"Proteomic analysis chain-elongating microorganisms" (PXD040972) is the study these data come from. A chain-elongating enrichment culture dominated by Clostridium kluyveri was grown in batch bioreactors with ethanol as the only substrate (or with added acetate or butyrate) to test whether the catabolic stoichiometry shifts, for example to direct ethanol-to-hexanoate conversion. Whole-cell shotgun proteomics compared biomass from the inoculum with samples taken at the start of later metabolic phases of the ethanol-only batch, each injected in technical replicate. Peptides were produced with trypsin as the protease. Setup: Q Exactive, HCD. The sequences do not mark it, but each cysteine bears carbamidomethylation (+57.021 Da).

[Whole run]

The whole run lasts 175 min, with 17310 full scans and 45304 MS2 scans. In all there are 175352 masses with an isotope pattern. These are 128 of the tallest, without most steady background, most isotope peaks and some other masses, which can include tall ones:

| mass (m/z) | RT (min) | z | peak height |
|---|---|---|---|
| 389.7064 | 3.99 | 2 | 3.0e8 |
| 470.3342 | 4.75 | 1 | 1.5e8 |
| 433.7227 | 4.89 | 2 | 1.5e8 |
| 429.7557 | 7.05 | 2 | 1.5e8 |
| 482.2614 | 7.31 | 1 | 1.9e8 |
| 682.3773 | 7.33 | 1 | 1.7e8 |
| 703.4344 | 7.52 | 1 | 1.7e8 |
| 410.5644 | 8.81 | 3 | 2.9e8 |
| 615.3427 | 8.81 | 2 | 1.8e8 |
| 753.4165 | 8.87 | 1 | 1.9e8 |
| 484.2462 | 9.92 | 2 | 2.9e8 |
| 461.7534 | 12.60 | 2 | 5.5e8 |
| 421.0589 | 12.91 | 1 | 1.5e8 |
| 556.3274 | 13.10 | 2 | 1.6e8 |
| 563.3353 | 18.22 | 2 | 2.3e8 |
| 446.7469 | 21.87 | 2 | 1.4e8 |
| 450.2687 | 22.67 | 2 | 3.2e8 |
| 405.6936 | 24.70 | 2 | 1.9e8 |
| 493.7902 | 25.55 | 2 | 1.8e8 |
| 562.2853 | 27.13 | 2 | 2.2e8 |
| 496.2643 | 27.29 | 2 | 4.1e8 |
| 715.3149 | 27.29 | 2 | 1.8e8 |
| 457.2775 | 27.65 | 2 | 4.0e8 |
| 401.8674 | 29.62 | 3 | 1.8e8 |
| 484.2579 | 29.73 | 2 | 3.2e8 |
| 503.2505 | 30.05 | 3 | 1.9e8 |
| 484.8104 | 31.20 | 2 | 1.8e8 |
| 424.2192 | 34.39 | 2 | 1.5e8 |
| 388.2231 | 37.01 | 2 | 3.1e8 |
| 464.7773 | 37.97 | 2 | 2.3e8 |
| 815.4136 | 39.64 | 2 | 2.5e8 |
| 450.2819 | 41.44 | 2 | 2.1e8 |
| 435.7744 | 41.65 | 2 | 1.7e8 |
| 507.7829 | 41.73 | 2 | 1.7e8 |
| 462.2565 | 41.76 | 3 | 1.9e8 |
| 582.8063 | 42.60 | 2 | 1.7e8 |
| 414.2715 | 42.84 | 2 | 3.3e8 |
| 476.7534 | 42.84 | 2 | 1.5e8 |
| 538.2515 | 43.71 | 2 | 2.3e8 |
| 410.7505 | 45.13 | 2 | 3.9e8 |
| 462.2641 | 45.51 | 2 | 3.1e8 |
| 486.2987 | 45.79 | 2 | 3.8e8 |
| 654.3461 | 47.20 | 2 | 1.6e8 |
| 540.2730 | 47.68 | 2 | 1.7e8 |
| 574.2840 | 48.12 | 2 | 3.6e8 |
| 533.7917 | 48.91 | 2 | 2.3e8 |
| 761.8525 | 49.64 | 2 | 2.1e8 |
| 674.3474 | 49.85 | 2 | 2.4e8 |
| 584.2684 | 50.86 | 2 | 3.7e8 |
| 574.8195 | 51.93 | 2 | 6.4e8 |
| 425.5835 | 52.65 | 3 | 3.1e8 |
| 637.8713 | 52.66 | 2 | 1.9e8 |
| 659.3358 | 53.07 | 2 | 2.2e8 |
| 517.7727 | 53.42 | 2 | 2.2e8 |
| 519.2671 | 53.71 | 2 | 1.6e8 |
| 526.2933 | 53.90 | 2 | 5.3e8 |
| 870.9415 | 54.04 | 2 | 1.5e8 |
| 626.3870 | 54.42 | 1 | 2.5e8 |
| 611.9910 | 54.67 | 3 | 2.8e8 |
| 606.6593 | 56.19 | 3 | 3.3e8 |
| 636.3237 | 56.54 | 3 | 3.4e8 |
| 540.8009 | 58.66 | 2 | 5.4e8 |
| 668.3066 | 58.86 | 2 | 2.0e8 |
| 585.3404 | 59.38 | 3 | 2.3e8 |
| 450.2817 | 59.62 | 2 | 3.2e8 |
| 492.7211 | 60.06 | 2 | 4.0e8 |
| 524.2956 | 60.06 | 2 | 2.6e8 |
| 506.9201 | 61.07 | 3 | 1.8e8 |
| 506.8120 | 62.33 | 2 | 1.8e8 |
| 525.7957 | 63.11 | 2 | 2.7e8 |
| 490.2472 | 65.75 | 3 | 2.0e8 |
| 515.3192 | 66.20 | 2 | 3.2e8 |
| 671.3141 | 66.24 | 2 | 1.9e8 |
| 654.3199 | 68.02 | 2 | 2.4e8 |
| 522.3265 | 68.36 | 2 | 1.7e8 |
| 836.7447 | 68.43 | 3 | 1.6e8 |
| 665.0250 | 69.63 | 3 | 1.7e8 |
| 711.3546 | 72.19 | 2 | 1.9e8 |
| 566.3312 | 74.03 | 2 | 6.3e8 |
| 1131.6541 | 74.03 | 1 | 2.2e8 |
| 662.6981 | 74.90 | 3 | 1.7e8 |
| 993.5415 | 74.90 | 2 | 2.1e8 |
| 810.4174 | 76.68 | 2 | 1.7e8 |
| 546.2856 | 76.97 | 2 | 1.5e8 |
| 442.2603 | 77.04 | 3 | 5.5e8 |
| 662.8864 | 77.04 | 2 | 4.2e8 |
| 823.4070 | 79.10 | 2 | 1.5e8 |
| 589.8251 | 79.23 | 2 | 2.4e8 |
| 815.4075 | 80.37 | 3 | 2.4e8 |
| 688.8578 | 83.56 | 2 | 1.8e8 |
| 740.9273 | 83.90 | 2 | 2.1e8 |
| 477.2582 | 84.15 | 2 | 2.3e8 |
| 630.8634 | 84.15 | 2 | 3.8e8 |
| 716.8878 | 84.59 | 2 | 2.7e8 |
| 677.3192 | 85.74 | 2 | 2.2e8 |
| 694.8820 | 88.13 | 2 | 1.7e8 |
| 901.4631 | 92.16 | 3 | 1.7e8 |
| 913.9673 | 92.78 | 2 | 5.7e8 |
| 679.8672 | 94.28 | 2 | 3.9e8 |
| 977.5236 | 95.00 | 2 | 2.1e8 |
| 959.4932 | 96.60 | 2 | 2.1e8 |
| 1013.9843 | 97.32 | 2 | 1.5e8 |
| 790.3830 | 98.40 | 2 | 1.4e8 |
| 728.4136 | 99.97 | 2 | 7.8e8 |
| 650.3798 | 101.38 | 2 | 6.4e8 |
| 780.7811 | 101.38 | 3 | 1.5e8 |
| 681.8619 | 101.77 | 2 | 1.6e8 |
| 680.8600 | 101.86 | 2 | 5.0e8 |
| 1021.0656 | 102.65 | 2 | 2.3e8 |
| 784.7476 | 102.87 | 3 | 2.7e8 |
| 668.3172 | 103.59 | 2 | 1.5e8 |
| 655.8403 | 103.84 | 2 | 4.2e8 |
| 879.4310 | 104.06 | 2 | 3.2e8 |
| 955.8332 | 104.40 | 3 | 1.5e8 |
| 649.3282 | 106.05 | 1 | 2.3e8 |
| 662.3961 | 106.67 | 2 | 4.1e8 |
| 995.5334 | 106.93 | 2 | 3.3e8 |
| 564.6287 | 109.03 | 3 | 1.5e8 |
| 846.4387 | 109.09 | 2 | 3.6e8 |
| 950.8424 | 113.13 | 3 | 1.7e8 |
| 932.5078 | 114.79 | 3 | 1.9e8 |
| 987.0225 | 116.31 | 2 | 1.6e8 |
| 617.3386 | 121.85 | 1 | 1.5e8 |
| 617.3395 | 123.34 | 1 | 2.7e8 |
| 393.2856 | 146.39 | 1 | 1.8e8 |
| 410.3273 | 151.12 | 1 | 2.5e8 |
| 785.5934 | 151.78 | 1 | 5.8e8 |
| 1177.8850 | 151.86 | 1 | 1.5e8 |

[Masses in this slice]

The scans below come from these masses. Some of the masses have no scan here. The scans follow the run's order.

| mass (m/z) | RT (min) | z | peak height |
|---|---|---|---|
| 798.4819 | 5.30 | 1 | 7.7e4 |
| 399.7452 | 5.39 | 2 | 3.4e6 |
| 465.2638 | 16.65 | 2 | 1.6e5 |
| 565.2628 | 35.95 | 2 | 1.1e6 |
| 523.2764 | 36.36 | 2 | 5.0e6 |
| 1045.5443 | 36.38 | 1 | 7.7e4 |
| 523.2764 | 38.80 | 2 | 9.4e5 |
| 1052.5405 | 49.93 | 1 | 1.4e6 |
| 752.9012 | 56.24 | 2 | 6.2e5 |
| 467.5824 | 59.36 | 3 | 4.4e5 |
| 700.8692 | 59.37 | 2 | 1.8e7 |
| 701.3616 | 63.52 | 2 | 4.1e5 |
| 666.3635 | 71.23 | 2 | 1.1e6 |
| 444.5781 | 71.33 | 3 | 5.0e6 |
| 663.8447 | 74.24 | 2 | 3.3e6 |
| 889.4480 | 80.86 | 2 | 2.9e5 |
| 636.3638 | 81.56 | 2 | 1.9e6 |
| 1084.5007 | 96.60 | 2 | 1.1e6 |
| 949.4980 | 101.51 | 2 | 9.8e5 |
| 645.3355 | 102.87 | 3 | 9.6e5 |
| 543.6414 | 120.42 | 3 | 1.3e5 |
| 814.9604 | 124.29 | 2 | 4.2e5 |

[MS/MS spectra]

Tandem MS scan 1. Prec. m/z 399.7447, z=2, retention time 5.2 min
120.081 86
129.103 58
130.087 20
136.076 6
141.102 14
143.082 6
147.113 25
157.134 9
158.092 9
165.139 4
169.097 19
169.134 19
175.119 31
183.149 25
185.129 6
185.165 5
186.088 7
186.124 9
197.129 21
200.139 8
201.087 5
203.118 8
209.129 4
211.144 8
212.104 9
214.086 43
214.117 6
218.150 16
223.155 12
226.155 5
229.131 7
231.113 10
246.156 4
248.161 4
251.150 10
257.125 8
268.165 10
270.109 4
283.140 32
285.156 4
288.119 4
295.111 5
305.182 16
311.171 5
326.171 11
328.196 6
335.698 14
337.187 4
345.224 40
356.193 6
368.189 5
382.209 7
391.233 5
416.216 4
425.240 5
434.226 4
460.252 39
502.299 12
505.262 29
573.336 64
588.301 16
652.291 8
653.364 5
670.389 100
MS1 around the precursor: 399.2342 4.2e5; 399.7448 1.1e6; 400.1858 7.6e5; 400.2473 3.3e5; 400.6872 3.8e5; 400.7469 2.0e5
Fragment annotation: y1 = 175.119, y2 = 246.156, y3 = 345.224, y4 = 460.252, y5 = 573.336, y6 = 670.389, y6(2+) = 335.698, b2 = 226.155, y1-17 = 158.092, y2-17 = 229.131, y3-17 = 328.196, y6-17 = 653.364, b2-17 = 209.129, b5-18(2+) = 268.165, precursor-17(2+) = 391.233, internal-PID = 326.171, internal-PIDV = 425.240
Sequences that fit: {"KPIDVAR": "99%"}

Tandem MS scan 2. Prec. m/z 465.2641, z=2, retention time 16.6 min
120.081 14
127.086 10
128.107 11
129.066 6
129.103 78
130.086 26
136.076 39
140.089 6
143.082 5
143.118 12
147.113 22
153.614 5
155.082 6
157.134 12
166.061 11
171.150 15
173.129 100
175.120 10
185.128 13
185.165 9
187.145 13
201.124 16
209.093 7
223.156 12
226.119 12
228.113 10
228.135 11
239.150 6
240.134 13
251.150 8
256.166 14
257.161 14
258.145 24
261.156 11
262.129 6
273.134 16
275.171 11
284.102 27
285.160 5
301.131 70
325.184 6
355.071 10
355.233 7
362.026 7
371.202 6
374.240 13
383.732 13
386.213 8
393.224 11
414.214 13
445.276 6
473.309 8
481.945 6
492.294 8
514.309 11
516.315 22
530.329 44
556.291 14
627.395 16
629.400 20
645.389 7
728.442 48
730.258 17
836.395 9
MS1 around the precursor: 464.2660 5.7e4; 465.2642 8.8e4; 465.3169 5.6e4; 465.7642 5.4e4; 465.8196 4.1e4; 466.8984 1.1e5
Fragment annotation: y1 = 147.113, y2 = 275.171, y3 = 374.240, y4 = 445.276, y5 = 516.315, y6 = 629.400, y7(2+) = 383.732, b2 = 301.131, b3 = 414.214, b5 = 556.291, y1-18 = 129.103, y1-17 = 130.086, y2-18 = 257.161, y2-17 = 258.145, a2 = 273.134, internal-IAA = 256.166, internal-IAAV = 355.233, internal-HIAA = 393.224, imm. Y = 136.076
Sequences that fit: {"YHIAAVQK": "99%"}

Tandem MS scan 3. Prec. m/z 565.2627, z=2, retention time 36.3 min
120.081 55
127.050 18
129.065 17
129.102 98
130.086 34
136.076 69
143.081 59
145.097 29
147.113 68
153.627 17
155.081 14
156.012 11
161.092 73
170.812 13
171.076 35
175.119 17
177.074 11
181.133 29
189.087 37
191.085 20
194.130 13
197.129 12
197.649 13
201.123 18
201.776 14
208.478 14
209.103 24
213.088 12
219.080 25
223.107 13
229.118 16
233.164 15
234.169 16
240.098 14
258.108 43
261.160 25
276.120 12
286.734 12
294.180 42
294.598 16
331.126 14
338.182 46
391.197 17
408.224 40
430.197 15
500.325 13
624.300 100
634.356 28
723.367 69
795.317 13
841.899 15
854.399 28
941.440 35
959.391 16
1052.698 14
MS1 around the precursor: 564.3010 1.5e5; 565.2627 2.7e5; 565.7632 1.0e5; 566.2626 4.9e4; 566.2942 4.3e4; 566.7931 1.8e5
Fragment annotation: y1 = 147.113, y2 = 294.180, y3 = 408.224, y5 = 624.300, y6 = 723.367, y7 = 854.399, y8 = 941.440, b2 = 189.087, b3 = 276.120, y1-18 = 129.102, y1-17 = 130.086, y3-17 = 391.197, b2-18 = 171.076, b3-18 = 258.108, a2 = 161.092, internal-SM-28 = 191.085, internal-SM = 219.080, internal-SEN = 331.126, imm. F = 120.081
Sequences that fit: {"TSSMVSENFK": "99%"}

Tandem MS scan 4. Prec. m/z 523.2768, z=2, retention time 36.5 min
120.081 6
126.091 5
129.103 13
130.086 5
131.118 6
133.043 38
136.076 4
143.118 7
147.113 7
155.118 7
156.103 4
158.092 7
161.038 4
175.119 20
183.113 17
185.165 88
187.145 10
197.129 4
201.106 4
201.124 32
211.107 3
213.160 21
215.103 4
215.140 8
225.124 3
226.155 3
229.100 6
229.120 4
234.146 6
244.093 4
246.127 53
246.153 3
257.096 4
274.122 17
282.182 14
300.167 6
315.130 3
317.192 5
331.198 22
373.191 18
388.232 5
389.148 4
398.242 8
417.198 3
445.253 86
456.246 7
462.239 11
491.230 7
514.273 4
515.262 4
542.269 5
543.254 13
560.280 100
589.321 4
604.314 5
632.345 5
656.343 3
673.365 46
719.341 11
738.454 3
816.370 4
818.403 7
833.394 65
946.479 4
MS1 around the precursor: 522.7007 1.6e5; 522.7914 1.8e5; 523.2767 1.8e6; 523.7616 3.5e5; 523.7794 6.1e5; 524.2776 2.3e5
Fragment annotation: y1 = 175.119, y2 = 246.153, y3 = 317.192, y4 = 388.232, y5 = 445.253, y6 = 560.280, y7 = 673.365, y8 = 833.394, y8(2+) = 417.198, y9 = 946.479, b2 = 213.160, b3 = 373.191, y1-17 = 158.092, y3-17 = 300.167, y6-17 = 543.254, y7-17 = 656.343, y8-17 = 816.370, a2 = 185.165, precursor-18(2+) = 514.273, internal-LN[+0.9840]-28 = 201.124, internal-LN[+0.9840] = 229.120, internal-N[+0.9840]GA = 244.093, internal-IC-28 = 246.127, internal-IC = 274.122, internal-N[+0.9840]GAA = 315.130, internal-CLN[+0.9840] = 389.148, imm. C(cam) = 133.043
Sequences that fit: {"VICLN[+0.9840]GAAAR": "99%"}

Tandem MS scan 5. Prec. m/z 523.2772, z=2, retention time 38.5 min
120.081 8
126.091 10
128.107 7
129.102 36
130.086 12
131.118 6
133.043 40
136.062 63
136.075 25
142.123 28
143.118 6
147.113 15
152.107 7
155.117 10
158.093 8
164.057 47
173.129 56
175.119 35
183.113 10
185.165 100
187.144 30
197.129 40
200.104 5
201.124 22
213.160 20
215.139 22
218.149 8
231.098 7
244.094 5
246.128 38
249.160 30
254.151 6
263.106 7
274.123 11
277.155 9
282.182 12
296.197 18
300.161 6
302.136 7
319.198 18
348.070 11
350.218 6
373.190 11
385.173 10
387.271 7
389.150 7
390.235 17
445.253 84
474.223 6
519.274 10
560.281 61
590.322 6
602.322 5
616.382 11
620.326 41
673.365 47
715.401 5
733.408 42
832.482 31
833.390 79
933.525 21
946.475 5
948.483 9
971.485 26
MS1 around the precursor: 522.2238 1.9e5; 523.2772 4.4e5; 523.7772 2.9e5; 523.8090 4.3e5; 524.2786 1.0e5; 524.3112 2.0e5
The same precursor as scan 4, but 2 min later. Shared peaks include scan 4's b2, b3, y1, y5, y6, y7, y8 and y9.
Fragment annotation: y1 = 175.119, y5 = 445.253, y6 = 560.281, y7 = 673.365, y8 = 833.390, y9 = 946.475, b2 = 213.160, b3 = 373.190, y1-17 = 158.093, a2 = 185.165, internal-GAA = 200.104, internal-N[+0.9840]GA = 244.094, internal-CLN[+0.9840] = 389.150, imm. C(cam) = 133.043
Sequences that fit: {"VICLN[+0.9840]GAAAR": "99%"}

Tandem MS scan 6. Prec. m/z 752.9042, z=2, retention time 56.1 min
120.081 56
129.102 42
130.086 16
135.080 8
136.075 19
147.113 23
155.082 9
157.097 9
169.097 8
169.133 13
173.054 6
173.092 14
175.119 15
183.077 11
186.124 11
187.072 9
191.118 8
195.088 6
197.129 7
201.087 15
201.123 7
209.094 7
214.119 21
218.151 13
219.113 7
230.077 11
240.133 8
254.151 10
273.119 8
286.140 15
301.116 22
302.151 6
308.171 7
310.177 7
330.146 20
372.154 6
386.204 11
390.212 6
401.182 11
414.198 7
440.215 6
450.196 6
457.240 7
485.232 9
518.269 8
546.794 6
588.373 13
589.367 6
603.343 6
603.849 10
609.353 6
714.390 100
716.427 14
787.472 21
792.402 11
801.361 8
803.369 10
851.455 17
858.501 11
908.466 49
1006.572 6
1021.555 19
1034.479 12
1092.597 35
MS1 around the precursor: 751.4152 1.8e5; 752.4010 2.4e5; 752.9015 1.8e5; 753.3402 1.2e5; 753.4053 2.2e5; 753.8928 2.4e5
Fragment annotation: y1 = 175.119, y4 = 390.212, y6 = 518.269, y8 = 714.390, y9 = 851.455, y10 = 908.466, y11 = 1021.555, y12 = 1092.597, y12(2+) = 546.794, y13(2+) = 603.343, internal-PVG = 254.151, internal-GASG = 273.119, internal-LGH = 308.171
Sequences that fit: {"NGGAIALGHPVGASGAR": "99%"}

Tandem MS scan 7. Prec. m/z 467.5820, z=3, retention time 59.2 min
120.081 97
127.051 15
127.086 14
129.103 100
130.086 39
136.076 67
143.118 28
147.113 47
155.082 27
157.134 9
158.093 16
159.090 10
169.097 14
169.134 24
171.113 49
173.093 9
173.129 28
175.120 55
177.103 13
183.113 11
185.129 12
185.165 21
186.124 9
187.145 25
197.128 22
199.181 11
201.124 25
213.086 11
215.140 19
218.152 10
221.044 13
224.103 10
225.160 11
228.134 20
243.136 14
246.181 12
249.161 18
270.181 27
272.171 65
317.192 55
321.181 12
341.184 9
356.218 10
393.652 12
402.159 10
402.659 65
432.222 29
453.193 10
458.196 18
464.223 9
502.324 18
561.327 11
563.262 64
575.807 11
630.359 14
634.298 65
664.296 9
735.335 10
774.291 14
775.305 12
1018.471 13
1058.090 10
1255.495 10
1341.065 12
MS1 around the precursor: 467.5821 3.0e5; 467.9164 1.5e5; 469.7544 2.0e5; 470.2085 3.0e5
Fragment annotation: y1 = 175.120, y3 = 317.192, y4 = 432.222, y5 = 563.262, y6 = 634.298, y11 = 1018.471, b2 = 171.113, b3 = 270.181, y1-17 = 158.093, a2 = 143.118, internal-IGG = 228.134
Sequences that fit: {"VAVIGGGNVAMDAAR": "99%"}

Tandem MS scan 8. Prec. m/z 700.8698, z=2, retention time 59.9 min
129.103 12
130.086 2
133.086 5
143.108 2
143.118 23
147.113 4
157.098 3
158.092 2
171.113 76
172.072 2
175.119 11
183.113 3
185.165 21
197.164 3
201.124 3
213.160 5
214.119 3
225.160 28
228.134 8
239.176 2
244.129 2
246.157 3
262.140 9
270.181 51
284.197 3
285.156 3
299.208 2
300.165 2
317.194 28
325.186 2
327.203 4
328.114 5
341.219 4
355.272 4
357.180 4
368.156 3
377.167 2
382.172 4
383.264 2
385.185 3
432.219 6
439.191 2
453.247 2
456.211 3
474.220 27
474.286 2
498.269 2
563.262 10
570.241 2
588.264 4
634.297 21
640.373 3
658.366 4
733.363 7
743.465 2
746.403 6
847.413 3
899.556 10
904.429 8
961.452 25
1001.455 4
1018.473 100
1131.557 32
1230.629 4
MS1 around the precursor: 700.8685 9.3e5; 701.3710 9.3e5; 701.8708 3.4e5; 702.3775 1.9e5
Same neutral mass as scan 7, in a different charge state. The peaks in common include scan 7's b2, b3, y1, y3, y4, y5, y6 and y11.
Fragment annotation: y1 = 175.119, y2 = 246.157, y3 = 317.194, y4 = 432.219, y5 = 563.262, y6 = 634.297, y7 = 733.363, y8 = 847.413, y9 = 904.429, y10 = 961.452, y11 = 1018.473, y12 = 1131.557, y13 = 1230.629, b2 = 171.113, b3 = 270.181, b4 = 383.264, y1-17 = 158.092, y3-17 = 300.165, y11-17 = 1001.455, a2 = 143.118, a4 = 355.272, internal-GN = 172.072, internal-VI-28 = 185.165, internal-VI = 213.160, internal-NV = 214.119, internal-IGG = 228.134, internal-AVI = 284.197, internal-NVA = 285.156, internal-VIGG = 327.203, internal-AVIG = 341.219
Sequences that fit: {"VAVIGGGNVAMDAAR": "99%"}

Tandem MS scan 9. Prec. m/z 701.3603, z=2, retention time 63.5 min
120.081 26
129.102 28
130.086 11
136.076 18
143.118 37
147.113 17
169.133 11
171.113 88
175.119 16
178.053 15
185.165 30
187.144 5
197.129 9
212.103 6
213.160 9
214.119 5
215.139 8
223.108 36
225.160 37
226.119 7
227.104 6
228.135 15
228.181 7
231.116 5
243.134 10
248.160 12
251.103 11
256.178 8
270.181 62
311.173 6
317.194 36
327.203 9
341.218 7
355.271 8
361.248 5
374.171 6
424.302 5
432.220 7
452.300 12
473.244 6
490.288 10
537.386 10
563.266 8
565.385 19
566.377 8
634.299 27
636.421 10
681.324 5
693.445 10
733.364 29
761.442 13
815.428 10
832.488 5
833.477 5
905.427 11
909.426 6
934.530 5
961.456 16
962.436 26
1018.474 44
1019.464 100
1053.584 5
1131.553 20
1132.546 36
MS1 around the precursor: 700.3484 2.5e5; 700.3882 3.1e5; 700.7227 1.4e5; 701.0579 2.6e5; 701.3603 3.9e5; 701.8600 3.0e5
Compared with scan 8, the neutral mass is about 0.98 Da heavier. Shared peaks include that scan's b2, b3, y1, y3, y4, y5, y6 and y7. Shifted by that mass: scan 8's y10 to 962.436, y11 to 1019.464, y12 to 1132.546.
Fragment annotation: y1 = 175.119, y3 = 317.194, y4 = 432.220, y5 = 563.266, y6 = 634.299, y7 = 733.364, y10 = 962.436, y11 = 1019.464, y12 = 1132.546, b2 = 171.113, b3 = 270.181, a2 = 143.118, internal-VI-28 = 185.165, internal-VI = 213.160, internal-IGG = 228.135, internal-VIGG = 327.203, internal-AVIG = 341.218
Sequences that fit: {"VAVIGGGN[+0.9840]VAMDAAR": "98%"}

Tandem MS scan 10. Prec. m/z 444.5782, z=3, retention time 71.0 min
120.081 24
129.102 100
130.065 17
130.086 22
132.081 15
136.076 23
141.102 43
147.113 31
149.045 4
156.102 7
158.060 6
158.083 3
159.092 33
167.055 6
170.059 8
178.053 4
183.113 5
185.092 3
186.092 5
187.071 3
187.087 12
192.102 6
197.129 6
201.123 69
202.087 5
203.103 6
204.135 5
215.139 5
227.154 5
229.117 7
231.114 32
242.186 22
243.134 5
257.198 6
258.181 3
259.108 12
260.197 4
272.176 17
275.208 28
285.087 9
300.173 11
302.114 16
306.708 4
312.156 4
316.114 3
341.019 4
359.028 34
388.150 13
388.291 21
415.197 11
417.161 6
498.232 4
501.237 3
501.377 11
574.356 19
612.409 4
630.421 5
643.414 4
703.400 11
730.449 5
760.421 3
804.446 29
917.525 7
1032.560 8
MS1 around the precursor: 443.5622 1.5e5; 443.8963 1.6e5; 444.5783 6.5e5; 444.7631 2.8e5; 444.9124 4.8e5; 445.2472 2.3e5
Fragment annotation: y1 = 147.113, y2 = 275.208, y3 = 388.291, y5 = 574.356, y6 = 703.400, y7 = 804.446, y8 = 917.525, y9 = 1032.560, b2 = 300.173, b3 = 415.197, y1-18 = 129.102, y1-17 = 130.086, y2-18 = 257.198, y2-17 = 258.181, a2 = 272.176, internal-EGE = 316.114, internal-TEGE = 417.161, imm. W = 159.092
Sequences that fit: {"LWDITEGELKK": "99%"}

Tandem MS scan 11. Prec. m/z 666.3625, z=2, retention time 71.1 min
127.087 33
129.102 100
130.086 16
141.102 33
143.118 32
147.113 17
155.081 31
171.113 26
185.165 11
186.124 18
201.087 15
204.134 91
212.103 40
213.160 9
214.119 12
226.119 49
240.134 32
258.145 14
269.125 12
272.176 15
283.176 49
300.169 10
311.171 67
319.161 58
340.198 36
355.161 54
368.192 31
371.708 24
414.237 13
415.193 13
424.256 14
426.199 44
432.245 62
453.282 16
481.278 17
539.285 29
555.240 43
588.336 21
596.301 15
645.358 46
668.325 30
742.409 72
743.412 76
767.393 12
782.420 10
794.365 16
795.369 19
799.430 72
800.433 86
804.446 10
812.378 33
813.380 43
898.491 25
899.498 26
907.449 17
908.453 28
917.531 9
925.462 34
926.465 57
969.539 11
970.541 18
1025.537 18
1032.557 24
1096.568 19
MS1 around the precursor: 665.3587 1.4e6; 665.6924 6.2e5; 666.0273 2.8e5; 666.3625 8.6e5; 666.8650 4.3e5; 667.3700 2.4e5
Same neutral mass as scan 10, in a different charge state and at about the same time. Shared peaks include scan 10's b2, b3, y1, y7, y8 and y9.
Fragment annotation: y1 = 147.113, y7 = 804.446, y8 = 917.531, y9 = 1032.557, b2 = 300.169, b3 = 415.193, y1-18 = 129.102, y1-17 = 130.086, a2 = 272.176
Sequences that fit: {"LWDITEGELKK": "90%"}
Probable second peptide in the scan: EKPQEAEIVAVGPGGVIDGK [z=3] - y2 = 204.134, b2 = 258.145, y3 = 319.161, y4 = 432.245, y6 = 588.336, y7 = 645.358, y8 = 742.409, y9 = 799.430, b7 = 812.378, b8 = 925.462, y11 = 969.539

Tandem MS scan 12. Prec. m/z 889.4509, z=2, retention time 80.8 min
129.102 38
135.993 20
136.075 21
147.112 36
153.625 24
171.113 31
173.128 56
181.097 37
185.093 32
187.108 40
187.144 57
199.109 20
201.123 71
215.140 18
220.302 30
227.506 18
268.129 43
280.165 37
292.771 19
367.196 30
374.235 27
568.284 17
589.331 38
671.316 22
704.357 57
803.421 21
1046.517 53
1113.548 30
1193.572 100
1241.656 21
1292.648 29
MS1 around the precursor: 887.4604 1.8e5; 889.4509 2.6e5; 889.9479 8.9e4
Fragment annotation: y1 = 147.112, y4 = 374.235, y6 = 589.331, y7 = 704.357, y8 = 803.421, y10 = 1046.517, y11 = 1193.572, y12 = 1292.648, b2 = 201.123, y1-18 = 129.102, b4-18 = 367.196, a2 = 173.128, internal-AV = 171.113, internal-PT-18 = 181.097, internal-SP = 185.093, internal-PT = 199.109
Sequences that fit: {"SISPTVFNEVDNTGAVK": "99%"}

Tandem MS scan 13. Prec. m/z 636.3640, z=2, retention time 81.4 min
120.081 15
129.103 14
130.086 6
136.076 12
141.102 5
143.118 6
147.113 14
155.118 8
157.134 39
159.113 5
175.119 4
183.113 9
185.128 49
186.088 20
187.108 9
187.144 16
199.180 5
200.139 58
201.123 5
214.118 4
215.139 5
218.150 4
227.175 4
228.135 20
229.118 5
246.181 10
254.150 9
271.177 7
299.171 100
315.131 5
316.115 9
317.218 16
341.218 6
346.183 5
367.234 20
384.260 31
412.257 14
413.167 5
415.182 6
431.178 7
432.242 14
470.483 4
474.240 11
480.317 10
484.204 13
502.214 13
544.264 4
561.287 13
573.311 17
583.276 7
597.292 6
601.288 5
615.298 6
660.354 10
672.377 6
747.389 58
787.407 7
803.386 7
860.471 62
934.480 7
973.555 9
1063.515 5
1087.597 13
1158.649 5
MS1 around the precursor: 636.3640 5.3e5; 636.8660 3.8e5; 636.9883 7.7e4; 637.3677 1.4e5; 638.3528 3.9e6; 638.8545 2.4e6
Fragment annotation: y1 = 147.113, y2 = 246.181, y3 = 317.218, y4 = 432.242, y5 = 561.287, y6 = 660.354, y7 = 747.389, y8 = 860.471, y9 = 973.555, y10 = 1087.597, b2 = 185.128, b3 = 299.171, b4 = 412.257, y1-18 = 129.103, y1-17 = 130.086, y5-17 = 544.264, a2 = 157.134, a3 = 271.177, a4 = 384.260, internal-SV-28 = 159.113, internal-IS-18 = 183.113, internal-AN = 186.088, internal-SV = 187.108, internal-II-28 = 199.180, internal-NI-28 = 200.139, internal-IS = 201.123, internal-II = 227.175, internal-NI = 228.135, internal-VE = 229.118, internal-EDA = 316.115, internal-NII = 341.218, internal-VEDA = 415.182, internal-SVED = 431.178
Sequences that fit: {"LANIISVEDAVK": "75%"}

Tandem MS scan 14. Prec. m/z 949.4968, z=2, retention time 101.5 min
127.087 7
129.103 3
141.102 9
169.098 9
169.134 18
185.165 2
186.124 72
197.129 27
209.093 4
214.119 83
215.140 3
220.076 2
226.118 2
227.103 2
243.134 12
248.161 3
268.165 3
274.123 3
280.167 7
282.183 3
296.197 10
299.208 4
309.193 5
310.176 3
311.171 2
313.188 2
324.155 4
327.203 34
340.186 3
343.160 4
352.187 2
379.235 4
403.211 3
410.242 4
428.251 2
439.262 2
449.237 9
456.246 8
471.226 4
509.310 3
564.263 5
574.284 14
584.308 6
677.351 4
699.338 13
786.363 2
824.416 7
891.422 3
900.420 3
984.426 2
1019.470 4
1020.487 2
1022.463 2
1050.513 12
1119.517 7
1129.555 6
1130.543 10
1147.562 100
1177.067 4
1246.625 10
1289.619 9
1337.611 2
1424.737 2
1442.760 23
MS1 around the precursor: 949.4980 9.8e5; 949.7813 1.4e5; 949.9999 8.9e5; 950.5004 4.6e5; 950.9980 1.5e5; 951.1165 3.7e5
Fragment annotation: y2 = 248.161, y4 = 449.237, y5 = 564.263, y6 = 677.351, y7 = 824.416, y9 = 1050.513, y10 = 1147.562, y10(2+) = 574.284, y11 = 1246.625, y13 = 1442.760, b2 = 214.119, b3 = 327.203, b4 = 456.246, y1-18 = 129.103, y10-18 = 1129.555, y10-17 = 1130.543, y13-18 = 1424.737, b3-18 = 309.193, b3-17 = 310.176, a2 = 186.124, a3 = 299.208, a4 = 428.251, internal-PV-28 = 169.134, internal-PV = 197.129, internal-EP-18 = 209.093, internal-IE-28 = 215.140, internal-EP = 227.103, internal-IE = 243.134, internal-PVV = 296.197, internal-PPE = 324.155, internal-IEP = 340.186, internal-PPEF = 471.226, internal-PPEFL = 584.308, internal-PPEFLD = 699.338
Sequences that fit: {"NVIEPVVPPEFLDSNTK": "99%"}

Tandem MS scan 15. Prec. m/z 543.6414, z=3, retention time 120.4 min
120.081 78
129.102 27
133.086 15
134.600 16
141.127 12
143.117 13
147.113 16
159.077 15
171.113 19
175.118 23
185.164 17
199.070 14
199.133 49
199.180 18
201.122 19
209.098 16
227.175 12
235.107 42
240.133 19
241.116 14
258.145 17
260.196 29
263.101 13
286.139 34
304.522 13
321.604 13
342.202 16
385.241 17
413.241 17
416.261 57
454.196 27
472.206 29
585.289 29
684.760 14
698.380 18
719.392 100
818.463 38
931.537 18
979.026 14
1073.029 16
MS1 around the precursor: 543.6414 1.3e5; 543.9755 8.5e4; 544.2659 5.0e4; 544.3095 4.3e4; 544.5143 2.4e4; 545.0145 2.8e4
Fragment annotation: y1 = 147.113, y2 = 260.196, y7 = 719.392, y8 = 818.463, y9 = 931.537, b3 = 286.139, b5 = 472.206, b6 = 585.289, b7 = 698.380, y1-18 = 129.102, b5-18 = 454.196, a3 = 258.145, internal-DII = 342.202, internal-IADI = 413.241
Sequences that fit: {"DGIADIILVGSESVIK": "99%"}

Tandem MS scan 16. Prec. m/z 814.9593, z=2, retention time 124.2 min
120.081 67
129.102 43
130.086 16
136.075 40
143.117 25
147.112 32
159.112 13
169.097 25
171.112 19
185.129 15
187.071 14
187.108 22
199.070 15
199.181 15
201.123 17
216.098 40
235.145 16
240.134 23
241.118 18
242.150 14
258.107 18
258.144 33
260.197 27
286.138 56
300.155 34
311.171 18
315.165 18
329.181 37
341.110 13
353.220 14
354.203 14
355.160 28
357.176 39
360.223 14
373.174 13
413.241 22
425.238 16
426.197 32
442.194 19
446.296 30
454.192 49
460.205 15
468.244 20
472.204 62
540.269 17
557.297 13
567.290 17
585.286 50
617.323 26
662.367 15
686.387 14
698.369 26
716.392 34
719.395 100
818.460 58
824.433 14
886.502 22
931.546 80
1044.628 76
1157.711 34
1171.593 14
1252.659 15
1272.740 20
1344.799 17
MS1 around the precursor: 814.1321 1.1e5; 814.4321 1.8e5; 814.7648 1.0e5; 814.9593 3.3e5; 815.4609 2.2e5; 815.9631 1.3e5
Same neutral mass as scan 15, in a different charge state, but 4 min later. Shared peaks include that scan's b5, b6, b7, y1, y2, y7, y8 and y9.
Fragment annotation: y1 = 147.112, y2 = 260.197, y4 = 446.296, y6 = 662.367, y7 = 719.395, y8 = 818.460, y9 = 931.546, y10 = 1044.628, y11 = 1157.711, y12 = 1272.740, b3 = 286.138, b4 = 357.176, b5 = 472.204, b6 = 585.286, b7 = 698.369, y1-18 = 129.102, y1-17 = 130.086, b5-18 = 454.192, a3 = 258.144, a4 = 329.181, internal-GI-28 = 143.117, internal-SV-28 = 159.112, internal-SV-18 = 169.097, internal-GI = 171.112, internal-IA = 185.129, internal-AD = 187.071, internal-SV = 187.108, internal-GIA = 242.150, internal-IAD = 300.155, internal-VGSE = 373.174, internal-IADI = 413.241
Sequences that fit: {"DGIADIILVGSESVIK": "99%"}

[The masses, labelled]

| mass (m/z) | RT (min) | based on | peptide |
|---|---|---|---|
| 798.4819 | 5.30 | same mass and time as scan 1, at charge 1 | KPIDVAR |
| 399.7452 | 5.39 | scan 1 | KPIDVAR |
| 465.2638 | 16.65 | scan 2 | YHIAAVQK |
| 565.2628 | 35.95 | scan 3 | TSSMVSENFK |
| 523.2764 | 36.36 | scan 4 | VICLN[+0.9840]GAAAR |
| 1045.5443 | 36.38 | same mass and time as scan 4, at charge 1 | VICLN[+0.9840]GAAAR |
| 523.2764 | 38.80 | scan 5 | VICLN[+0.9840]GAAAR |
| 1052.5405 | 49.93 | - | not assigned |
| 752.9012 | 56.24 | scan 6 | NGGAIALGHPVGASGAR |
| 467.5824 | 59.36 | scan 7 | VAVIGGGNVAMDAAR |
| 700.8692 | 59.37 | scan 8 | VAVIGGGNVAMDAAR |
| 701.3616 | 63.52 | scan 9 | VAVIGGGN[+0.9840]VAMDAAR |
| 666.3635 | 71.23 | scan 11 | LWDITEGELKK |
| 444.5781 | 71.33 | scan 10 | LWDITEGELKK |
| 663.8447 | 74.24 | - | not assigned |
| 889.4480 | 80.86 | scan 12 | SISPTVFNEVDNTGAVK |
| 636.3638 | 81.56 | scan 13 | LANIISVEDAVK (uncertain) |
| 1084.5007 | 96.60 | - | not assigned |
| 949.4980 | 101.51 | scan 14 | NVIEPVVPPEFLDSNTK |
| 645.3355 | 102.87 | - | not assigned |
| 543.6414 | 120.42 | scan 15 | DGIADIILVGSESVIK |
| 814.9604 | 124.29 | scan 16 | DGIADIILVGSESVIK |